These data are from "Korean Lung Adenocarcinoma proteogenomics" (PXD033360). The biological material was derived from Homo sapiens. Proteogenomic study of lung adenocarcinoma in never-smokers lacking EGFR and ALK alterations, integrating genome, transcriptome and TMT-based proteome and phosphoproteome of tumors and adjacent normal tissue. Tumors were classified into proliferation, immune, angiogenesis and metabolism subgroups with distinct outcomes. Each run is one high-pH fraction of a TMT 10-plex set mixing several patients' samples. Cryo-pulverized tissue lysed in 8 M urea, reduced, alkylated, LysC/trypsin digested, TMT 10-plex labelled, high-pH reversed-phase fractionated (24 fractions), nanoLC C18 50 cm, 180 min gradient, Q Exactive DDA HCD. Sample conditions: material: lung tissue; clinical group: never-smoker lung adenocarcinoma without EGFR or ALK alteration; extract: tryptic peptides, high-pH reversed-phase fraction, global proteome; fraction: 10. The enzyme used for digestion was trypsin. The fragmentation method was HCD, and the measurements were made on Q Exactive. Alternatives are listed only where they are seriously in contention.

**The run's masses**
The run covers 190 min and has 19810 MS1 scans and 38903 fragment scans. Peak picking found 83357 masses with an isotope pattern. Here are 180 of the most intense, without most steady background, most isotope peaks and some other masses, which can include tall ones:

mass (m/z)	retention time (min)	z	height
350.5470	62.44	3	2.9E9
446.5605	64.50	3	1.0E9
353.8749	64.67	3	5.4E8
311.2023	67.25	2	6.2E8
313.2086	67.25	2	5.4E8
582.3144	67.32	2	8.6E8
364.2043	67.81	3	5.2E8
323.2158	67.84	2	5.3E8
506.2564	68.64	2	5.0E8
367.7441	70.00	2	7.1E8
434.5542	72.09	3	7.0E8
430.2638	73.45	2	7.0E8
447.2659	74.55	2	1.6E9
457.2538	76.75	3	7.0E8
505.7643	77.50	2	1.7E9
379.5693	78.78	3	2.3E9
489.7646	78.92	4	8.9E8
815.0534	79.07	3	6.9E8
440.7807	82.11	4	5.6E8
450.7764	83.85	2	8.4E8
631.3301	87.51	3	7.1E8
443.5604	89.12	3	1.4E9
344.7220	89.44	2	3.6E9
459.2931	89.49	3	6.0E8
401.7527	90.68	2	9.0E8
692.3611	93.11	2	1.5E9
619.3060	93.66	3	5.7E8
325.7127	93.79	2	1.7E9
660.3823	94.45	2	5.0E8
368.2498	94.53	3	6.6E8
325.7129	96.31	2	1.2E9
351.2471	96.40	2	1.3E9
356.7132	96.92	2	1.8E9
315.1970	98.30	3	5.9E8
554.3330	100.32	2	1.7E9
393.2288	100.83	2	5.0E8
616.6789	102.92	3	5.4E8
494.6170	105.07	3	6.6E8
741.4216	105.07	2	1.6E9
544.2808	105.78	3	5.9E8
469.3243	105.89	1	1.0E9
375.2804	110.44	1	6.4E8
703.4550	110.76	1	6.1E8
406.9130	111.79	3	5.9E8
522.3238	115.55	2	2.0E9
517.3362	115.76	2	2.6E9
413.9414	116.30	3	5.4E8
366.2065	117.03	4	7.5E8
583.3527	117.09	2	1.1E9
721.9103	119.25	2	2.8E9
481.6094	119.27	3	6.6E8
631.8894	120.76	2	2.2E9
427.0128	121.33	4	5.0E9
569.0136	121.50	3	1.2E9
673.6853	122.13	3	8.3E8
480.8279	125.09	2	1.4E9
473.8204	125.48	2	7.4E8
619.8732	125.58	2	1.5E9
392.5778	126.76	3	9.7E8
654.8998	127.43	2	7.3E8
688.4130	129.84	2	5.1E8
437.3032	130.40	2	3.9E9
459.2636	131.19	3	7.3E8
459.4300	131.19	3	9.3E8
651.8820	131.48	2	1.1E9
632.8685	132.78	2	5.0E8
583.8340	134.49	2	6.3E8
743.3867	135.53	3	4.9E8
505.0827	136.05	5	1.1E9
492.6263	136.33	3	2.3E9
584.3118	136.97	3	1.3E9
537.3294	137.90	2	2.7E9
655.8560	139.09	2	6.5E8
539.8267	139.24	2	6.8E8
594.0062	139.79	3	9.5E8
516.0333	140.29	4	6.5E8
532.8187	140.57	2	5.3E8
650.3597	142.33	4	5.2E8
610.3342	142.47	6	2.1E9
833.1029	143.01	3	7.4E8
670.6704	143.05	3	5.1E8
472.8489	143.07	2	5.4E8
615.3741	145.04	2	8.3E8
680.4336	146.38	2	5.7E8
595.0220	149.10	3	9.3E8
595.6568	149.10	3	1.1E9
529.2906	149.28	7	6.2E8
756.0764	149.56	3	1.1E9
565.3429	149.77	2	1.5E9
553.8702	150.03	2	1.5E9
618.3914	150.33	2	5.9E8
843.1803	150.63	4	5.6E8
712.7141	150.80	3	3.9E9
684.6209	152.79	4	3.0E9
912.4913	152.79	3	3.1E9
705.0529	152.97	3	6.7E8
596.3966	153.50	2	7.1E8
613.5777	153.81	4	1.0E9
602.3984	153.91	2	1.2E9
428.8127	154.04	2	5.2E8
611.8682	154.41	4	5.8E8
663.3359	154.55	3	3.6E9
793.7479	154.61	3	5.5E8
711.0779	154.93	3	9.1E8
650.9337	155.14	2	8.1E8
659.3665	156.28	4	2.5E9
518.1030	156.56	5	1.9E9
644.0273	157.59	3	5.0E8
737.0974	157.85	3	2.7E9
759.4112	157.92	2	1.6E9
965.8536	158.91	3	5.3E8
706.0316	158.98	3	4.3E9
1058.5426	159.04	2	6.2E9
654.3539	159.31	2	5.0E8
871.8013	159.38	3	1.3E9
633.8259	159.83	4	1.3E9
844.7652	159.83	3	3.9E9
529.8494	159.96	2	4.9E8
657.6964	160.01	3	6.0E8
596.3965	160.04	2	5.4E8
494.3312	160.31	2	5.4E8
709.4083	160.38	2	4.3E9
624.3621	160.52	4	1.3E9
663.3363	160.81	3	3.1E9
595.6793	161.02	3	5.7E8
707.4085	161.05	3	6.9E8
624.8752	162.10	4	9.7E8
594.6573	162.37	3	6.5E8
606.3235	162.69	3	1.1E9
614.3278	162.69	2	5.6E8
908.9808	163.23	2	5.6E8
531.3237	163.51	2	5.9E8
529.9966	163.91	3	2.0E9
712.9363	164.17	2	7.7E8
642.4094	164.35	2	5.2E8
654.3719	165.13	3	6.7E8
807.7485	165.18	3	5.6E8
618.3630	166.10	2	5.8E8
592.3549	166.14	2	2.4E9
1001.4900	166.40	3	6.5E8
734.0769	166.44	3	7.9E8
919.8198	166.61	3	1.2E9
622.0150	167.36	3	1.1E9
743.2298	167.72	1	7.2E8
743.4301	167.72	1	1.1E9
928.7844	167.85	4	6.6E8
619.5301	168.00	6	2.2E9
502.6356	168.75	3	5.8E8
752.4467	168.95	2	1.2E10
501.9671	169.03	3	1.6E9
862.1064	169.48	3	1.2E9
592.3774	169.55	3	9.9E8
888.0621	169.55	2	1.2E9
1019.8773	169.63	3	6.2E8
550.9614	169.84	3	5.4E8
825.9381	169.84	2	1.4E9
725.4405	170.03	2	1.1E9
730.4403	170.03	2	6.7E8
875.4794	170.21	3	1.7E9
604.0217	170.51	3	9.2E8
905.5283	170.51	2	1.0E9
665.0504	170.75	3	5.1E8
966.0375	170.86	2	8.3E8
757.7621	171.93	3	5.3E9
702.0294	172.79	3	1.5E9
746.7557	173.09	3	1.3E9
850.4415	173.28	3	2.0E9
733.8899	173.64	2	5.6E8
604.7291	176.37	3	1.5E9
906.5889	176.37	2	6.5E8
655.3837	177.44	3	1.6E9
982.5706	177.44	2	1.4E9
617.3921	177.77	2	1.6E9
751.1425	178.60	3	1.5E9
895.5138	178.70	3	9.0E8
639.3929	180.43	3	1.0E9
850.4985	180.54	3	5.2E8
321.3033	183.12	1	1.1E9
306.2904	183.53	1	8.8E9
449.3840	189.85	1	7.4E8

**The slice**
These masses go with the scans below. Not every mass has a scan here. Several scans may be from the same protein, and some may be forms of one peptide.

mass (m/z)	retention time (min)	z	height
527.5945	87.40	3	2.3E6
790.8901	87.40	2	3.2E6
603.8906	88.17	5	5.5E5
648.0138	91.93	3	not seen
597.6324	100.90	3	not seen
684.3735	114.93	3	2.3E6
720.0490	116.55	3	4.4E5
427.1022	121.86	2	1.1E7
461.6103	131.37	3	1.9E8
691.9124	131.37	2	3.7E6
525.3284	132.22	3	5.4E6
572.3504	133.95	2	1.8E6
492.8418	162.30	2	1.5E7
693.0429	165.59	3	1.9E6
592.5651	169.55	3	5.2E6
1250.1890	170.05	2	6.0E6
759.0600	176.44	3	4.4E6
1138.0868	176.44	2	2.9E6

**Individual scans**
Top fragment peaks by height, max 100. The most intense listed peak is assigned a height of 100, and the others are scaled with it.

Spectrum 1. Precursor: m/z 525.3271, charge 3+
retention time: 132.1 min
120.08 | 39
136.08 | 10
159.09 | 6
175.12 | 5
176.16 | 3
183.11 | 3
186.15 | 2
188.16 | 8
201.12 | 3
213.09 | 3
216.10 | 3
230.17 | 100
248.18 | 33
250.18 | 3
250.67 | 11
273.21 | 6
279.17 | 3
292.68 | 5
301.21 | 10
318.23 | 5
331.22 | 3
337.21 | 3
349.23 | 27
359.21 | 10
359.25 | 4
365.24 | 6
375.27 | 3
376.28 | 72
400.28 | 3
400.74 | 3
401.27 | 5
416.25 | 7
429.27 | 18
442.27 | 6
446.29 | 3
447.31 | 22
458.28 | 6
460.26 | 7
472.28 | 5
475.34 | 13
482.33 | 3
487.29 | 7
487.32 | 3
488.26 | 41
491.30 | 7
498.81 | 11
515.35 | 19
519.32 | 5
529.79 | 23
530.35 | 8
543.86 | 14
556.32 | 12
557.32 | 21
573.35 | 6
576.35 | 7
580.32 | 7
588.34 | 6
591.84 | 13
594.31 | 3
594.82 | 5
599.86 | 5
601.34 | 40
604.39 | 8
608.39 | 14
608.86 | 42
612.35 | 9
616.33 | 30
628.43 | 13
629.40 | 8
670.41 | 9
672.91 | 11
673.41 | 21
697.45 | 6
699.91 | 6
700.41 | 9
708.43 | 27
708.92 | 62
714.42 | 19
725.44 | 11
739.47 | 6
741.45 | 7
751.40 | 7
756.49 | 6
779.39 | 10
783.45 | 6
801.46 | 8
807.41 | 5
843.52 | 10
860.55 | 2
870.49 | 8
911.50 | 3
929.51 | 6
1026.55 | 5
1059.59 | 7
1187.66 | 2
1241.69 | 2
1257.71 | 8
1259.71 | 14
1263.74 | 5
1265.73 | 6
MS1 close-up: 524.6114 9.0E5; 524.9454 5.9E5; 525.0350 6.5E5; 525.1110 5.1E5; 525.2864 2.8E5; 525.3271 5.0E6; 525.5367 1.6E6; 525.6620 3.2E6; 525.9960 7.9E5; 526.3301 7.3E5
Explained peaks:
376.28: y1 +K(+229.16)
860.55: y5
487.32: y6++ +L
543.86: y7++ +L
608.39: y8++ +E
359.21: b1 +(+229.16)-E
488.26: b2 +E
601.34: b3 +L
714.42: b4 +L
801.46: b5 +S
929.51: b6 +Q
599.86: b8++ +IR
359.25: y1-NH3
515.35: y2-NH3
628.43: y3-NH3
756.49: y4-NH3
843.52: y5-NH3
783.45: b5-H2O
911.50: b6-H2O
331.22: a1
460.26: a2
573.35: a3
519.32: p-H2O+++
442.27: int LLSQ
230.17: tag ion
Best hit: (+229.16)-EELLSQIRK(+229.16)
Confidence: 0.99

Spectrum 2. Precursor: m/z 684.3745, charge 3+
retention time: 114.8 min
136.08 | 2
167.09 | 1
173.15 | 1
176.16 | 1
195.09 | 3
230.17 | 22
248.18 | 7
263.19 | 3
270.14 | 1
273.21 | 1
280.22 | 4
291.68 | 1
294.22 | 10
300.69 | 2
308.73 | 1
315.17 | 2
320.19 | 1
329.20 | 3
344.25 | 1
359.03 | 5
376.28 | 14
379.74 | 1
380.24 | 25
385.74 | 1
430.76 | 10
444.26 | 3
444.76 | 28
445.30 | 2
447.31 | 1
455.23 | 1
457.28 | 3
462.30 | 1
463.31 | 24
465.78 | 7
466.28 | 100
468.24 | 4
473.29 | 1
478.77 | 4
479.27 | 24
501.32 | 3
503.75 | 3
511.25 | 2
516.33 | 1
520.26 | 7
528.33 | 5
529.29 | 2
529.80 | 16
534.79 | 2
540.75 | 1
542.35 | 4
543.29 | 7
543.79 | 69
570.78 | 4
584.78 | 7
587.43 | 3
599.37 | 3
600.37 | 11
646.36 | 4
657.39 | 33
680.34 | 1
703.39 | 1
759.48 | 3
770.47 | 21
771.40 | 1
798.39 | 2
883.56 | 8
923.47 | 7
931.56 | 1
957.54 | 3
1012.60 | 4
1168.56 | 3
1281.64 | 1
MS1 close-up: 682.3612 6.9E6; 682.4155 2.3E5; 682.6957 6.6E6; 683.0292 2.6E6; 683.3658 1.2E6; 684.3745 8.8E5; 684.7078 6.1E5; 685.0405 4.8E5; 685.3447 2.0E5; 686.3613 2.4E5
Explained peaks:
376.28: y1 +K(+229.16)
463.31: y2 +S
600.37: y3 +H
300.69: y3++
657.39: y4 +G
329.20: y4++
770.47: y5 +L
385.74: y5++
883.56: y6 +L
1012.60: y7 +E
587.43: b1 +(+229.16)-K(+229.16)
294.22: b1++
759.48: b3 +GD
380.24: b3++
444.76: b4++ +E
520.26: b5++ +C(+47.98)
1168.56: b6 +E
584.78: b6++
1281.64: b7 +L
445.30: y2-H2O
291.68: y3-H2O++
320.19: y4-H2O++
511.25: b5-H2O++
230.17: tag ion
Best hit: (+229.16)-K(+229.16)GDEC(+47.98)ELLGHSK(+229.16)
Confidence: 0.90

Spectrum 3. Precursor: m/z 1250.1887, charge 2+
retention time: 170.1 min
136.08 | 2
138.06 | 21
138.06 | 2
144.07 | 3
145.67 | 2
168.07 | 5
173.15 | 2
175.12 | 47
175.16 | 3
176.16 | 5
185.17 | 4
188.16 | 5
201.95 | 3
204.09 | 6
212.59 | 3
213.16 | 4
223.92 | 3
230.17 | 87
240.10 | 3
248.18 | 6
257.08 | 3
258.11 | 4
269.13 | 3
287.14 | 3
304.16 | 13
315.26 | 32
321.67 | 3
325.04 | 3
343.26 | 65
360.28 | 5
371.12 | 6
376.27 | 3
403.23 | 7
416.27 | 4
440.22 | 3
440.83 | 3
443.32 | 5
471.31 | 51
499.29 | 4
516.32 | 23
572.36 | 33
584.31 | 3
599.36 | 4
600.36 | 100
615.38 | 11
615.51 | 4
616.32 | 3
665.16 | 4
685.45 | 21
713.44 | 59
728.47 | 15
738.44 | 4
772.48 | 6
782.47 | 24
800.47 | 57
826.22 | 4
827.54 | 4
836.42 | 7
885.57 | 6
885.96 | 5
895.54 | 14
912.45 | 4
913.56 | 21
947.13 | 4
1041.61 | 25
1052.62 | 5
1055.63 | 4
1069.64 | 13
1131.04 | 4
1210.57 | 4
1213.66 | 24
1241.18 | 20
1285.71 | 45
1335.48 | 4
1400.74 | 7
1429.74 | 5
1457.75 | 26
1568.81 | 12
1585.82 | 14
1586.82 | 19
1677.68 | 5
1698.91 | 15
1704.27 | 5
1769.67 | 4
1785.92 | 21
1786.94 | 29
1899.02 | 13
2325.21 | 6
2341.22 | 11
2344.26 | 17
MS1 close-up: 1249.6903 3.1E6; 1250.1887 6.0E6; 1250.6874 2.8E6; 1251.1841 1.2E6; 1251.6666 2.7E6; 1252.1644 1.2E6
Explained peaks:
175.12: y1 +R
304.16: y2 +E
403.23: y3 +V
516.32: y4 +L
615.38: y5 +V
728.47: y6 +L
827.54: y7 +V
1069.64: y9 +NQ
1285.71: y11 +SE
1400.74: y12 +D
1457.75: y13 +G
1585.82: y14 +Q
1698.91: y15 +I
1785.92: y16 +S
1899.02: y17 +L
343.26: b1 +(+229.16)-L
471.31: b2 +Q
600.36: b3 +E
713.44: b4 +L
800.47: b5 +S
913.56: b6 +I
1041.61: b7 +Q
1213.66: b9 +GD
1429.74: b11 +SE
287.14: y2-NH3
499.29: y4-NH3
1052.62: y9-NH3
782.47: b5-H2O
895.54: b6-H2O
315.26: a1
443.32: a2
572.36: a3
685.45: a4
772.48: a5
885.57: a6
1241.18: p-NH3++
185.17: int VL-CO
213.16: int VL
240.10: int QE-H2O
258.11: int QE
230.17: tag ion
1586.82: y14 isotope
1786.94: y16 isotope
Best hit: (+229.16)-LQELSIQGDSENQVLVLVER at M+1
Confidence: 0.99

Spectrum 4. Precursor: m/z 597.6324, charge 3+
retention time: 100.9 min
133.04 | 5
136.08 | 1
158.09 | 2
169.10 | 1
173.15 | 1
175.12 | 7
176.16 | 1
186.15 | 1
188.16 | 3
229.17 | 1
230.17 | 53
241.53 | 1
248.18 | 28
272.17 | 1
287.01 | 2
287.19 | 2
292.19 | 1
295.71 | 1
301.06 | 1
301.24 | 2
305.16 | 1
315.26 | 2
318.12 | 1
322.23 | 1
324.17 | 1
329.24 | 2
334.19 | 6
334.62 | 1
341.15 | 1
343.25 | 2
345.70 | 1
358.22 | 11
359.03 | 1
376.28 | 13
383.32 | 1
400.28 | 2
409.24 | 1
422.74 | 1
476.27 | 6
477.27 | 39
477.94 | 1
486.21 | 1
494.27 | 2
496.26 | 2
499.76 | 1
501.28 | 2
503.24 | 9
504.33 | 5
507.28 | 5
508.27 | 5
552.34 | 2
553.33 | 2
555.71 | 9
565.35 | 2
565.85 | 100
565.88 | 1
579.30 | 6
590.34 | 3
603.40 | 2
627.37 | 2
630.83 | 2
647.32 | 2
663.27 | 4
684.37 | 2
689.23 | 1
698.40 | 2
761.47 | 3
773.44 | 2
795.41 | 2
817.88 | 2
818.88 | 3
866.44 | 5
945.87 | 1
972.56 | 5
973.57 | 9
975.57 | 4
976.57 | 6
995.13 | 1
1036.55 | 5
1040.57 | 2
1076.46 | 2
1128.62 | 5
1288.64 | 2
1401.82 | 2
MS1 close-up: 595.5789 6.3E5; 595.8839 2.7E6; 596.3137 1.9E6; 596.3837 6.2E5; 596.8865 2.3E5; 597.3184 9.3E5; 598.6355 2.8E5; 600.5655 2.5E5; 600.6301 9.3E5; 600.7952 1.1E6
Explained peaks:
175.12: y1 +R
503.24: y4 +PAC(+57.02)
663.27: y5 +C(+57.02)
1076.46: y9
343.25: b1 +(+229.16)-I
358.22: b4++ +RTD
422.74: b5++ +E
508.27: b7++ +NG
1128.62: b8 +L
1288.64: b9 +C(+57.02)
158.09: y1-NH3
318.12: y2-NH3
486.21: y4-NH3
292.19: b3-NH3++
698.40: b4-NH3
499.76: b7-NH3++
315.26: a1
133.04: imm. C(cam)
230.17: tag ion
Best hit: (+229.16)-IRTDENGLC(+57.02)PAC(+57.02)R
Confidence: 0.90

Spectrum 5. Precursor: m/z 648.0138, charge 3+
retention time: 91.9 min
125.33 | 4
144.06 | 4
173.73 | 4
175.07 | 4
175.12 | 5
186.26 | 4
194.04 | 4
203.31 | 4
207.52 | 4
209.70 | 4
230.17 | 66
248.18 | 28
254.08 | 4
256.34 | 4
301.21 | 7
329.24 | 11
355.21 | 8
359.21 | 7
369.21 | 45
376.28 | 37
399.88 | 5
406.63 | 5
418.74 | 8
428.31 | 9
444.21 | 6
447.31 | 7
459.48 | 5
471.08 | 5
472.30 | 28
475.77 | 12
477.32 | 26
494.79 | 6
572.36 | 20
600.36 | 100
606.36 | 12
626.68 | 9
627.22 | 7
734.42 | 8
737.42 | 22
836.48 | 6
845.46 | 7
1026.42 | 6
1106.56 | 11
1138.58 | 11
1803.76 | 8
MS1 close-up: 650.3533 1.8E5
Explained peaks:
376.28: y1 +K(+229.16)
477.32: y2 +T
606.36: y3 +E
734.42: y4 +Q
1106.56: y7 +NEE
359.21: b1 +(+229.16)-E
472.30: b2 +I
600.36: b3 +Q
737.42: b4 +H
369.21: b4++
836.48: b5 +V
418.74: b5++
475.77: b6++ +N
845.46: y5-H2O
572.36: a3
230.17: tag ion
Best hit: (+229.16)-EIQHVNEEQETK(+229.16)
Confidence: 0.99

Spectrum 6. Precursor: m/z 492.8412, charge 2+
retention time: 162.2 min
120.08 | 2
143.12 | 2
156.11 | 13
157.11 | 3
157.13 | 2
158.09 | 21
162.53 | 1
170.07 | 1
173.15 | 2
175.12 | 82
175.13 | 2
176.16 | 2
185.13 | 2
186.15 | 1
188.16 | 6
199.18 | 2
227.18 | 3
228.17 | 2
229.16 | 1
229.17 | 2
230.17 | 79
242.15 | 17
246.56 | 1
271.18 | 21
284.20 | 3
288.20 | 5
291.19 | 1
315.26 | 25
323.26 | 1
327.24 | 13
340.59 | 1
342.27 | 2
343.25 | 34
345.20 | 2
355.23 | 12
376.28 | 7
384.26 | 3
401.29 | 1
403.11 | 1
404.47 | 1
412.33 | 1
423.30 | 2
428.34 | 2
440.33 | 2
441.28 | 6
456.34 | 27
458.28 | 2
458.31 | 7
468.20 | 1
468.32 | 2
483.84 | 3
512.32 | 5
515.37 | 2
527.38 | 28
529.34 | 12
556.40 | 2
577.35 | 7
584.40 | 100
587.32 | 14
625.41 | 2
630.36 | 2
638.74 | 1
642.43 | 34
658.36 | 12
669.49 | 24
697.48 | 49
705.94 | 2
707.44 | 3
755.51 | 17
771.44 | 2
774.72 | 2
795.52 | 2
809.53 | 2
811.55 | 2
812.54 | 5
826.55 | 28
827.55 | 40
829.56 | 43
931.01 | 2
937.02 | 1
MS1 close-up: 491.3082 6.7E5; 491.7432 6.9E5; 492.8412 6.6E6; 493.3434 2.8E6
Explained peaks:
175.12: y1 +R
288.20: y2 +L
401.29: y3 +L
458.31: y4 +G
529.34: y5 +A
642.43: y6 +L
343.25: b1 +(+229.16)-I
456.34: b2 +L
527.38: b3 +A
584.40: b4 +G
697.48: b5 +L
157.11: y1-H2O
158.09: y1-NH3
271.18: y2-NH3
384.26: y3-NH3
441.28: y4-NH3
512.32: y5-NH3
625.41: y6-NH3
315.26: a1
428.34: a2
556.40: a4
669.49: a5
483.84: p-H2O++
157.13: int LA-CO
185.13: int LA
199.18: int LL-CO
227.18: int LL
242.15: int LAG
284.20: int GLL
355.23: int LAGL
230.17: tag ion
Best hit: (+229.16)-ILAGLLR
Confidence: 0.50
Other candidates: (+229.16)-IIAGLIR, 0.50
These differ only by I and L, which have the same mass.

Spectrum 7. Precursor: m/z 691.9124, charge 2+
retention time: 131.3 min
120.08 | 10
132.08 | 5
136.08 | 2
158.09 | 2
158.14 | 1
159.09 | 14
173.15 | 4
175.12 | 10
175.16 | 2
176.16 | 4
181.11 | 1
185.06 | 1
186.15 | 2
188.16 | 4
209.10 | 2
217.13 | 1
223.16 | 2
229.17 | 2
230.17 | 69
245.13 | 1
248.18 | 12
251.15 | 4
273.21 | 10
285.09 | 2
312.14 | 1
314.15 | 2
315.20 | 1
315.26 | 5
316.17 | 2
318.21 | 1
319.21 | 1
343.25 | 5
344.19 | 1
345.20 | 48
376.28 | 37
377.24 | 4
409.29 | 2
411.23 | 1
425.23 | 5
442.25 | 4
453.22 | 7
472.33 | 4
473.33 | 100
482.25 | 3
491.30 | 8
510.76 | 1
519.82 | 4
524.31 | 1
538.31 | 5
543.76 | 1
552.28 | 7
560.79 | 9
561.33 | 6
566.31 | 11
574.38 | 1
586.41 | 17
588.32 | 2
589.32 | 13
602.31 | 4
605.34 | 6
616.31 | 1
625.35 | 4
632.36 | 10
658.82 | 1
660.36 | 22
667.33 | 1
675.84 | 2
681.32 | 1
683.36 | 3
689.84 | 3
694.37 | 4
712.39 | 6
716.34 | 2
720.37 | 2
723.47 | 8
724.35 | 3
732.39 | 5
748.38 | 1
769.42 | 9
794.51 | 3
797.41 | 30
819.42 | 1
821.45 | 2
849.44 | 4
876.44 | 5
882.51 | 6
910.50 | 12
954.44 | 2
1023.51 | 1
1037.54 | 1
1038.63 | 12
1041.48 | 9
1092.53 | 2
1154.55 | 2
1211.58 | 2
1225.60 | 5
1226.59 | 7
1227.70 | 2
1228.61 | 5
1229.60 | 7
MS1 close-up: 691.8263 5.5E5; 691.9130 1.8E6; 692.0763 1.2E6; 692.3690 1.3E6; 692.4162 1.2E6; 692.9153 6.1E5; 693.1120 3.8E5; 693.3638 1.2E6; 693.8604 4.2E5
Explained peaks:
376.28: y1 +K(+229.16)
473.33: y2 +P
586.41: y3 +L
723.47: y4 +H
794.51: y5 +A
1038.63: y7 +PF
519.82: y7++
345.20: b1 +(+229.16)-D
442.25: b2 +P
589.32: b3 +F
660.36: b4 +A
797.41: b5 +H
910.50: b6 +L
561.33: a3
632.36: a4
769.42: a5
882.51: a6
181.11: int AH-CO
209.10: int AH
217.13: int PF-CO
223.16: int HL-CO
245.13: int PF
251.15: int HL
316.17: int PFA
453.22: int PFAH
566.31: int PFAHL
120.08: imm. F
230.17: tag ion
Best hit: (+229.16)-DPFAHLPK(+229.16)
Confidence: 0.99

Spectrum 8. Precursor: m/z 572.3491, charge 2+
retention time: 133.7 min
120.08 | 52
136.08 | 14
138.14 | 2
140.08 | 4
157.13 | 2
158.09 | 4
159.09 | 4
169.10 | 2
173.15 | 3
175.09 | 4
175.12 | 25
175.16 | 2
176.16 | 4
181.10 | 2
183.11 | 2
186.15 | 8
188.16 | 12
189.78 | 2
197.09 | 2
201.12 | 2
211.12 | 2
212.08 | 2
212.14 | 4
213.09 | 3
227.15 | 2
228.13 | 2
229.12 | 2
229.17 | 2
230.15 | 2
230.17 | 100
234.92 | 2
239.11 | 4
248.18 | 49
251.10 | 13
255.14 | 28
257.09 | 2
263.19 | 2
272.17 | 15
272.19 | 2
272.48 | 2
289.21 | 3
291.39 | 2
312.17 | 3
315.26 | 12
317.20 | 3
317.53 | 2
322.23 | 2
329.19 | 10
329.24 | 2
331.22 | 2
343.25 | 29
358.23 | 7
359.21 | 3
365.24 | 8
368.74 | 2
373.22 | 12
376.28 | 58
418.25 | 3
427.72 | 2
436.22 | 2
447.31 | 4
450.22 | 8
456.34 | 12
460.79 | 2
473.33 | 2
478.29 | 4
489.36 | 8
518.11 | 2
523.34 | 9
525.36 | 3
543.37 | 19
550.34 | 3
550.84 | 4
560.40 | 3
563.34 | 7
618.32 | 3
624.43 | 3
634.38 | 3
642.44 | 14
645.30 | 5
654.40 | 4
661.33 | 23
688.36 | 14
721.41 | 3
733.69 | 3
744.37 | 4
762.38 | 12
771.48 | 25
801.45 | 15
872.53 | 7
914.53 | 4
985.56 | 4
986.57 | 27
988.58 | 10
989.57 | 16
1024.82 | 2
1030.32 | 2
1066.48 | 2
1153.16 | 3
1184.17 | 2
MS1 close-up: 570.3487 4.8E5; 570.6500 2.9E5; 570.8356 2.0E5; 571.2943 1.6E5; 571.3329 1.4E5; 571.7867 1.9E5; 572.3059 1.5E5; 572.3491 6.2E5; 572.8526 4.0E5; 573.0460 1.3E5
Explained peaks:
175.12: y1 +R
272.17: y2 +P
373.22: y3 +T
688.36: y6 +SVE
801.45: y7 +L
343.25: b1 +(+229.16)-L
456.34: b2 +L
543.37: b3 +S
642.44: b4 +V
771.48: b5 +E
872.53: b6 +T
158.09: y1-NH3
255.14: y2-NH3
525.36: b3-H2O
624.43: b4-H2O
315.26: a1
563.34: p-H2O++
230.17: tag ion
Best hit: (+229.16)-LLSVETPR
Confidence: 0.99

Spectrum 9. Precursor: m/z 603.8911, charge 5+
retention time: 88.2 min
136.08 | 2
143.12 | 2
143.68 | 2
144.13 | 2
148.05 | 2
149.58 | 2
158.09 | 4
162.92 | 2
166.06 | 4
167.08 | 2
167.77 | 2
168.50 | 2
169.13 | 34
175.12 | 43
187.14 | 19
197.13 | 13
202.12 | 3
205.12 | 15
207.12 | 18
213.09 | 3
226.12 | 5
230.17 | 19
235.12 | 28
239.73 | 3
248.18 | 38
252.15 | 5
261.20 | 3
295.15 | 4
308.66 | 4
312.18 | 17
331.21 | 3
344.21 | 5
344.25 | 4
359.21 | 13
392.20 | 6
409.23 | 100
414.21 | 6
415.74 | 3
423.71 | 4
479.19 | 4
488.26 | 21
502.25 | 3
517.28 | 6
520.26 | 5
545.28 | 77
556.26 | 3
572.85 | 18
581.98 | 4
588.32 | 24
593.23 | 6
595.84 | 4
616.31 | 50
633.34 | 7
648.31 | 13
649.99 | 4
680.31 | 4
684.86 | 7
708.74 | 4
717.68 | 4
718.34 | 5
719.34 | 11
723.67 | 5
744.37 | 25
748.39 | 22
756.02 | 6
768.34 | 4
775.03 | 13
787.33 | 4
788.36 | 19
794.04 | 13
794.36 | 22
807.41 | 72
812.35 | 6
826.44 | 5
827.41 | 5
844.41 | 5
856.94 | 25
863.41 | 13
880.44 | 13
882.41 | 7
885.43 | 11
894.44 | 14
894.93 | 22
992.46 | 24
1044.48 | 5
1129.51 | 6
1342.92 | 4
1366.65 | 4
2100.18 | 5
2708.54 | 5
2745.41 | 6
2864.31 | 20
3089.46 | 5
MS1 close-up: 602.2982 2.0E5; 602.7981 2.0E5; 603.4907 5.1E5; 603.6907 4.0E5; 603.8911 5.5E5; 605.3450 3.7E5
Explained peaks:
175.12: y1 +R
312.18: y2 +H
409.23: y3 +P
205.12: y3++
748.39: y7
863.41: y8 +D
992.46: y9 +E
1129.51: y10 +H
723.67: y19+++
359.21: b1 +(+229.16)-E
488.26: b2 +E
545.28: b3 +G
616.31: b4 +A
744.37: b5 +Q
894.44: b14++
717.68: b17+++ +PHE
756.02: b18+++ +D
775.03: b19+++ +G
794.04: b20+++ +G
158.09: y1-NH3
295.15: y2-NH3
392.20: y3-NH3
520.26: y4-NH3
719.34: y13-H2O++
827.41: b6-H2O
885.43: b14-H2O++
331.21: a1
517.28: a3
588.32: a4
207.12: int PH-CO
226.12: int PQ
235.12: int PH
479.19: int PHED
593.23: int PHEDGG
230.17: tag ion
794.36: b20+++ isotope
894.93: b14++ isotope
Best hit: (+229.16)-EEGAQTLEEDRAQTPHEDGGPQPHR at M+2
Confidence: 0.98

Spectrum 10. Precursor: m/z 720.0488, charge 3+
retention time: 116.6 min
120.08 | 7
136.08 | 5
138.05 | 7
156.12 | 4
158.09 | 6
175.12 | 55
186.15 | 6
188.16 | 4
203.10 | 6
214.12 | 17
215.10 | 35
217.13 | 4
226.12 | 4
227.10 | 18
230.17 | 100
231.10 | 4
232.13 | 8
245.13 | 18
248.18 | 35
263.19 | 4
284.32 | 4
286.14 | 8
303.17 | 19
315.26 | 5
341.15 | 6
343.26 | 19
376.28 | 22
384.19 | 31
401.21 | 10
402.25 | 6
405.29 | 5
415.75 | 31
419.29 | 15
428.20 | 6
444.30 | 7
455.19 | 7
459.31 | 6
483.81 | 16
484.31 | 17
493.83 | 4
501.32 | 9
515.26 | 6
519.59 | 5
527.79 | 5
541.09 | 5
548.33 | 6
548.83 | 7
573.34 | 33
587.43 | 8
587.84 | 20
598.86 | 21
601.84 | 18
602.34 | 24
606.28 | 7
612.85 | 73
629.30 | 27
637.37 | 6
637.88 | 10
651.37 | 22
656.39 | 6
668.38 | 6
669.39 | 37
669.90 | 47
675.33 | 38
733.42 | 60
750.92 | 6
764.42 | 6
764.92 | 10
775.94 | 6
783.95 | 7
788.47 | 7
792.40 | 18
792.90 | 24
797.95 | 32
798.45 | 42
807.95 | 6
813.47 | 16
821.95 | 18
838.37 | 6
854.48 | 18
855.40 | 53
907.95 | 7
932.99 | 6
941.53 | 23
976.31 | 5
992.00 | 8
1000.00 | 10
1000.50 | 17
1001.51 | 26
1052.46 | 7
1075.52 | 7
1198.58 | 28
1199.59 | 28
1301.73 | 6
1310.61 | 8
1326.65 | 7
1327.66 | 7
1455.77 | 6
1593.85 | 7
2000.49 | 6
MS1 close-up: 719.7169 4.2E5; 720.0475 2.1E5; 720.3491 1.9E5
Explained peaks:
175.12: y1 +R
401.21: y3 +PE
515.26: y4 +N
629.30: y5 +N
855.40: y7 +PE
428.20: y7++
1198.58: y10 +PFV
1326.65: y11 +Q
792.40: y13++ +TR
343.26: b1 +(+229.16)-L
444.30: b2 +T
573.34: b3 +E
415.75: b5++ +TR
601.84: b8++ +QPF
1301.73: b9 +V
651.37: b9++
764.42: b11++ +PE
158.09: y1-NH3
384.19: y3-NH3
838.37: y7-NH3
813.47: b5-NH3
941.53: b6-NH3
315.26: a1
341.15: int PEN
455.19: int PENN
120.08: imm. F
230.17: tag ion
602.34: b8++ isotope
764.92: b11++ isotope
792.90: y13++ isotope
1199.59: y10 isotope
Best hit: (+229.16)-LTETRQPFVPENNPER at M+2
Confidence: 0.99

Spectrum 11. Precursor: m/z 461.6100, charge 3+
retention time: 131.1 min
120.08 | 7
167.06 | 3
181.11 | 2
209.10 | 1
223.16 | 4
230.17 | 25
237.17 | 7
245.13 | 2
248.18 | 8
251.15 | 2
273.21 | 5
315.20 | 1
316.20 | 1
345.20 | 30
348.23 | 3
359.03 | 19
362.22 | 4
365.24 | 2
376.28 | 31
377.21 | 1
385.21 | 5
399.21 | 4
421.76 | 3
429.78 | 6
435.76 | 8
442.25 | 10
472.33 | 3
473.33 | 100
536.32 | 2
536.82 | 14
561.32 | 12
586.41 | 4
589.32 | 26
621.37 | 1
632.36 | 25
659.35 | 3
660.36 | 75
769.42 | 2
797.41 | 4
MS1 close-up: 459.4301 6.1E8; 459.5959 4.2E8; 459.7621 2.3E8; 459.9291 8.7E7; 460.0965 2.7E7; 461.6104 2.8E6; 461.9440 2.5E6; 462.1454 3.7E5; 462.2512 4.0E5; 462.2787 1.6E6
The same neutral mass as scan 7, at another charge and at about the same time. Shared peaks include scan 7's b1, b2, b3, b4, b5, y1, y2 and y3.
Explained peaks:
376.28: y1 +K(+229.16)
473.33: y2 +P
237.17: y2++
586.41: y3 +L
345.20: b1 +(+229.16)-D
442.25: b2 +P
589.32: b3 +F
660.36: b4 +A
797.41: b5 +H
399.21: b5++
561.32: a3
632.36: a4
769.42: a5
181.11: int AH-CO
209.10: int AH
223.16: int HL-CO
245.13: int PF
251.15: int HL
120.08: imm. F
230.17: tag ion
Best hit: (+229.16)-DPFAHLPK(+229.16)
Confidence: 0.99

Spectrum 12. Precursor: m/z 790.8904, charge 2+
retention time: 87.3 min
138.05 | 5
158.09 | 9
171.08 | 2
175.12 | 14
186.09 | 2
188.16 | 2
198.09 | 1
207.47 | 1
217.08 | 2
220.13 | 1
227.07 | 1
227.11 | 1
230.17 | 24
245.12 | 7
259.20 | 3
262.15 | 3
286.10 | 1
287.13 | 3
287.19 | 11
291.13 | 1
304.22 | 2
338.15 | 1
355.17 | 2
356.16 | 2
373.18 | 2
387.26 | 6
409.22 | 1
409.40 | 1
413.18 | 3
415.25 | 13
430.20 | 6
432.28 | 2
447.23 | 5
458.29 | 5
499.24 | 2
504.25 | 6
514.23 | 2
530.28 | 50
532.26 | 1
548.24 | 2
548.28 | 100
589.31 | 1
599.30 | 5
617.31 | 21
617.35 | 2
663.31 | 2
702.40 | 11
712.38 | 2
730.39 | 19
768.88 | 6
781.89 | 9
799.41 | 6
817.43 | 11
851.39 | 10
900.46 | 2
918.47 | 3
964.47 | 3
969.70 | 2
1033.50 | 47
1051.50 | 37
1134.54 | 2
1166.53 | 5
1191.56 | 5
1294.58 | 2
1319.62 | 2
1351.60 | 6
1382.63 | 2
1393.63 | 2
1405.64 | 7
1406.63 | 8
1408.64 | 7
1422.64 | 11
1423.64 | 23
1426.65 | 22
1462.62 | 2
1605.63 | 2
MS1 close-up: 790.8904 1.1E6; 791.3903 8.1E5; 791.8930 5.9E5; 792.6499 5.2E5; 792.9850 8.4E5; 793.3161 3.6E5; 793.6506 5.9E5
Explained peaks:
175.12: y1 +R
262.15: y2 +S
447.23: y4 +GQ
548.28: y5 +T
663.31: y6 +D
851.39: y8 +ST
964.47: y9 +L
1051.50: y10 +S
1166.53: y11 +D
1294.58: y12 +Q
287.19: b1 +(+229.16)-G
415.25: b2 +Q
530.28: b3 +D
617.31: b4 +S
730.39: b5 +L
817.43: b6 +S
918.47: b7 +T
1033.50: b8 +D
1134.54: b9 +T
1191.56: b10 +G
1319.62: b11 +Q
158.09: y1-NH3
245.12: y2-NH3
373.18: y3-NH3
430.20: y4-NH3
599.30: b4-H2O
712.38: b5-H2O
799.41: b6-H2O
900.46: b7-H2O
259.20: a1
387.26: a2
702.40: a5
781.89: p-H2O++
186.09: int GQ
217.08: int TD
287.13: int TGQ
230.17: tag ion
Best hit: (+229.16)-GQDSLSTDTGQSR
Confidence: 0.99

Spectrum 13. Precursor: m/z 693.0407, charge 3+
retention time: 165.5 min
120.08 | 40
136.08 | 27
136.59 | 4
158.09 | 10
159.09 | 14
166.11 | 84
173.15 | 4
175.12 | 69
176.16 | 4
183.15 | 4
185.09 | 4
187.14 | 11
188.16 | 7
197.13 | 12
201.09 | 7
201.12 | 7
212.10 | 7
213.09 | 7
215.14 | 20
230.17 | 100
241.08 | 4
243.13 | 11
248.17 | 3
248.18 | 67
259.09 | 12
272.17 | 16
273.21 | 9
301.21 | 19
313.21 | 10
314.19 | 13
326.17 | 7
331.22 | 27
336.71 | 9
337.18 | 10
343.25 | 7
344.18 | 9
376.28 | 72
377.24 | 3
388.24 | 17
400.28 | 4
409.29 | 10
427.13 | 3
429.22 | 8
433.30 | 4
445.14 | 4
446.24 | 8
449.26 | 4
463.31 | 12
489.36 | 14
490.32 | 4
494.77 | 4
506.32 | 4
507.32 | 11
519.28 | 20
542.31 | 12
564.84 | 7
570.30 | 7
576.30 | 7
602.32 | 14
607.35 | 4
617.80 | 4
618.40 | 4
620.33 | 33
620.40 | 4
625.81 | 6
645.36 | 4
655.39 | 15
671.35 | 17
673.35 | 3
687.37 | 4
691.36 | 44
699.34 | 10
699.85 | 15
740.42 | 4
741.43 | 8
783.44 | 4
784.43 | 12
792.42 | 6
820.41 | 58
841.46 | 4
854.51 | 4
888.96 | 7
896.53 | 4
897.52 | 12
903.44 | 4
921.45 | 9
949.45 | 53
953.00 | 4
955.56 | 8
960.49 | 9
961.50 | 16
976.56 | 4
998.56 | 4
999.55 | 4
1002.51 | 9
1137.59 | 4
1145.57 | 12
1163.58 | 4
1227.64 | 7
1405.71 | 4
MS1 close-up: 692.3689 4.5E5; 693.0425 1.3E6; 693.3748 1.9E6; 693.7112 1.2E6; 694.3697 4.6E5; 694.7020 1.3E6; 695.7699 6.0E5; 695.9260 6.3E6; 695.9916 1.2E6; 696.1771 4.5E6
Explained peaks:
175.12: y1 +R
331.22: y2 +R
166.11: y2++
446.24: y3 +D
336.71: y5++ +IL
564.84: y9++
888.96: y15++
301.21: b1 +(+229.16)-A
388.24: b2 +S
519.28: b3 +M
620.33: b4 +T
691.36: b5 +A
820.41: b6 +E
949.45: b7 +E
1163.58: b9 +LT
1405.71: b11 +LE
158.09: y1-NH3
313.21: y2-H2O
314.19: y2-NH3
429.22: y3-NH3
542.31: y4-NH3
655.39: y5-NH3
783.44: y6-H2O
784.43: y6-NH3
896.53: y7-H2O
897.52: y7-NH3
449.26: y7-NH3++
998.56: y8-NH3
602.32: b4-H2O
673.35: b5-H2O
1145.57: b9-H2O
273.21: a1
921.45: a7
687.37: p-NH3+++
187.14: int LT-CO
197.13: int LT-H2O
201.09: int AE
215.14: int LT
241.08: int EE-H2O
243.13: int EL
259.09: int EE
326.17: int ELT-H2O
344.18: int ELT
230.17: tag ion
Best hit: (+229.16)-ASMTAEELTLEILDRR
Confidence: 0.99

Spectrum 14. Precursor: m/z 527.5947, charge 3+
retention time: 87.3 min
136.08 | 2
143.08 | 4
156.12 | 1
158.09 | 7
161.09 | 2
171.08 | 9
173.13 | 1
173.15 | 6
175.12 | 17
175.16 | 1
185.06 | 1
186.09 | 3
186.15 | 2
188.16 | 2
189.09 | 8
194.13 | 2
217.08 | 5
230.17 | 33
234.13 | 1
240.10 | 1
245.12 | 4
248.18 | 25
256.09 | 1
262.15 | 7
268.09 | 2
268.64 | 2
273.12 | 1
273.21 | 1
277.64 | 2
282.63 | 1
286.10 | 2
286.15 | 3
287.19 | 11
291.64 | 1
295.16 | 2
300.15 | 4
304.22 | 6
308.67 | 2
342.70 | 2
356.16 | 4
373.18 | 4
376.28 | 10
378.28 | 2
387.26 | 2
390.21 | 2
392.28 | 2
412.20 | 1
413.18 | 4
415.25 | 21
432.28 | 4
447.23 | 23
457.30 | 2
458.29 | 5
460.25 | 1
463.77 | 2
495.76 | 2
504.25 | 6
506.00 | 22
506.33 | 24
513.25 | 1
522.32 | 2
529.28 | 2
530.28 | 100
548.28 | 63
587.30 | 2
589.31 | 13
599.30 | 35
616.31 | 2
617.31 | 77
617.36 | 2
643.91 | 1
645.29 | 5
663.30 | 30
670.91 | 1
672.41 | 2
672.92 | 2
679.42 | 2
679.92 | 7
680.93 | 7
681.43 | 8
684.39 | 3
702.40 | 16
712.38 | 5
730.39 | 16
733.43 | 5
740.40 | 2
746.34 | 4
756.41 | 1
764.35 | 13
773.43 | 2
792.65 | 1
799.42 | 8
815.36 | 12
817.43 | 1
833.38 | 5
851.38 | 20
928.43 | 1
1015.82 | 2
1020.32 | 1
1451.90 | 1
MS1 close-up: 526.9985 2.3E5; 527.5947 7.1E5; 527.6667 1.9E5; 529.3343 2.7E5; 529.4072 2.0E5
The same neutral mass as scan 12, in a different charge state and at about the same time. The peaks in common include that scan's b5, b6, y1, y2, y4, y5, y6 and y8.
Explained peaks:
175.12: y1 +R
262.15: y2 +S
390.21: y3 +Q
447.23: y4 +G
548.28: y5 +T
663.30: y6 +D
764.35: y7 +T
851.38: y8 +S
287.19: b1 +(+229.16)-G
415.25: b2 +Q
530.28: b3 +D
617.31: b4 +S
730.39: b5 +L
817.43: b6 +S
158.09: y1-NH3
245.12: y2-NH3
373.18: y3-NH3
645.29: y6-H2O
746.34: y7-H2O
833.38: y8-H2O
513.25: b3-NH3
599.30: b4-H2O
712.38: b5-H2O
799.42: b6-H2O
387.26: a2
589.31: a4
702.40: a5
161.09: int ST-CO
171.08: int ST-H2O
186.09: int GQ
189.09: int ST
217.08: int TD
273.12: int GQS
230.17: tag ion
Best hit: (+229.16)-GQDSLSTDTGQSR
Confidence: 0.99

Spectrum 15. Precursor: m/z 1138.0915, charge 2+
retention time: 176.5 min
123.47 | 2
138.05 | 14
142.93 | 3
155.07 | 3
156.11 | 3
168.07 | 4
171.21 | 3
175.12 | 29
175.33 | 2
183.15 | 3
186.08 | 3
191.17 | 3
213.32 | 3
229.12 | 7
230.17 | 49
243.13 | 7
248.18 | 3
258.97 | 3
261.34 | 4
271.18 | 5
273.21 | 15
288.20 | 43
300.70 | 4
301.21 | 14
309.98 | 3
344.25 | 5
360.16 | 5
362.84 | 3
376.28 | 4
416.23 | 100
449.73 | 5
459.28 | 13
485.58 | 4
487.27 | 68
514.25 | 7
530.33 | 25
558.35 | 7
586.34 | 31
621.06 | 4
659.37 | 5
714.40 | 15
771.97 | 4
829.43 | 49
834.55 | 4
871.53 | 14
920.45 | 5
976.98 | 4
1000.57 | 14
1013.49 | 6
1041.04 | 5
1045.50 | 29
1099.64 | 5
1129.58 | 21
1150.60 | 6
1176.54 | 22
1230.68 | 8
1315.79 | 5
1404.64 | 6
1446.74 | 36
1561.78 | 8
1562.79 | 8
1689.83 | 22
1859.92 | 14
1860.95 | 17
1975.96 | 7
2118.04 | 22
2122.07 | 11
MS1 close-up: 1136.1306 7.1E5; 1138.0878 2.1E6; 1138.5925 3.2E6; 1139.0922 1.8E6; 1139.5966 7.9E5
Explained peaks:
175.12: y1 +R
288.20: y2 +I
530.33: y4 +LE
659.37: y5 +E
871.53: y7 +LV
1000.57: y8 +E
1099.64: y9 +V
1230.68: y10 +M
1446.74: y12 +SE
1561.78: y13 +D
1689.83: y14 +Q
301.21: b1 +(+229.16)-A
416.23: b2 +D
487.27: b3 +A
586.34: b4 +V
714.40: b5 +Q
829.43: b6 +D
1045.50: b8 +SE
1176.54: b9 +M
1404.64: b11 +VE
271.18: y2-NH3
273.21: a1
459.28: a3
558.35: a4
1129.58: p-NH3++
229.12: int VE
243.13: int EL
360.16: int EMV
230.17: tag ion
1562.79: y13 isotope
Best hit: (+229.16)-ADAVQDSEMVELVELEIR
Confidence: 0.99

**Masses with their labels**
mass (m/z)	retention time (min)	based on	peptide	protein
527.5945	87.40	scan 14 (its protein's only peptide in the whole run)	(+229.16)-GQDSLSTDTGQSR	FHIP2A (rests on one peptide)
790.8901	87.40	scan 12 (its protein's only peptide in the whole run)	(+229.16)-GQDSLSTDTGQSR	FHIP2A (rests on one peptide)
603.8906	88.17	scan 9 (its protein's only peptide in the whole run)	(+229.16)-EEGAQTLEEDRAQTPHEDGGPQPHR at M+2	TRIM56 (rests on one peptide)
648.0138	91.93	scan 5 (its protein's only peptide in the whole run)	(+229.16)-EIQHVNEEQETK(+229.16)	ARHGAP29 (rests on one peptide)
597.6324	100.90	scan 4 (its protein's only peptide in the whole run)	(+229.16)-IRTDENGLC(+57.02)PAC(+57.02)R	CNOT4 (rests on one peptide)
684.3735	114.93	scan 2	(+229.16)-K(+229.16)GDEC(+47.98)ELLGHSK(+229.16)	TUFM
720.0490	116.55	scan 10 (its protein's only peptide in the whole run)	(+229.16)-LTETRQPFVPENNPER at M+2	SURF1 (rests on one peptide)
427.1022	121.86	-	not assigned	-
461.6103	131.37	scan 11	(+229.16)-DPFAHLPK(+229.16)	EEF1G
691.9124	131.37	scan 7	(+229.16)-DPFAHLPK(+229.16)	EEF1G
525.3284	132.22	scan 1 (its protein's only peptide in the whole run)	(+229.16)-EELLSQIRK(+229.16)	LRRFIP2 (rests on one peptide)
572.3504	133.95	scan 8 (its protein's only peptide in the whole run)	(+229.16)-LLSVETPR	DAPK1 (rests on one peptide)
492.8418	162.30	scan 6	(+229.16)-ILAGLLR (I or L uncertain)	ARAP1 (or a close relative)
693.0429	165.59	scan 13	(+229.16)-ASMTAEELTLEILDRR	ARAP1
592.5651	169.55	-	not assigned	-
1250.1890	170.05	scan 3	(+229.16)-LQELSIQGDSENQVLVLVER at M+1	ARAP1
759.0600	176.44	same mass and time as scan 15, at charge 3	(+229.16)-ADAVQDSEMVELVELEIR	TUFM
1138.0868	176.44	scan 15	(+229.16)-ADAVQDSEMVELVELEIR	TUFM

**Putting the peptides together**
- Scans 2 and 15: 2 peptides of Elongation factor Tu, mitochondrial (TUFM, P49411). These scans cover residues 186-203 and 289-300 of its 455 residues.
- Scans 3, 6 and 13: 3 peptides of Arf-GAP with Rho-GAP domain, ANK repeat and PH domain-containing protein 1 (ARAP1, Q96P48). These scans cover residues 60-66, 909-928 and 1195-1210 of its 1450 residues. 1 of the peptides could also come from a close relative.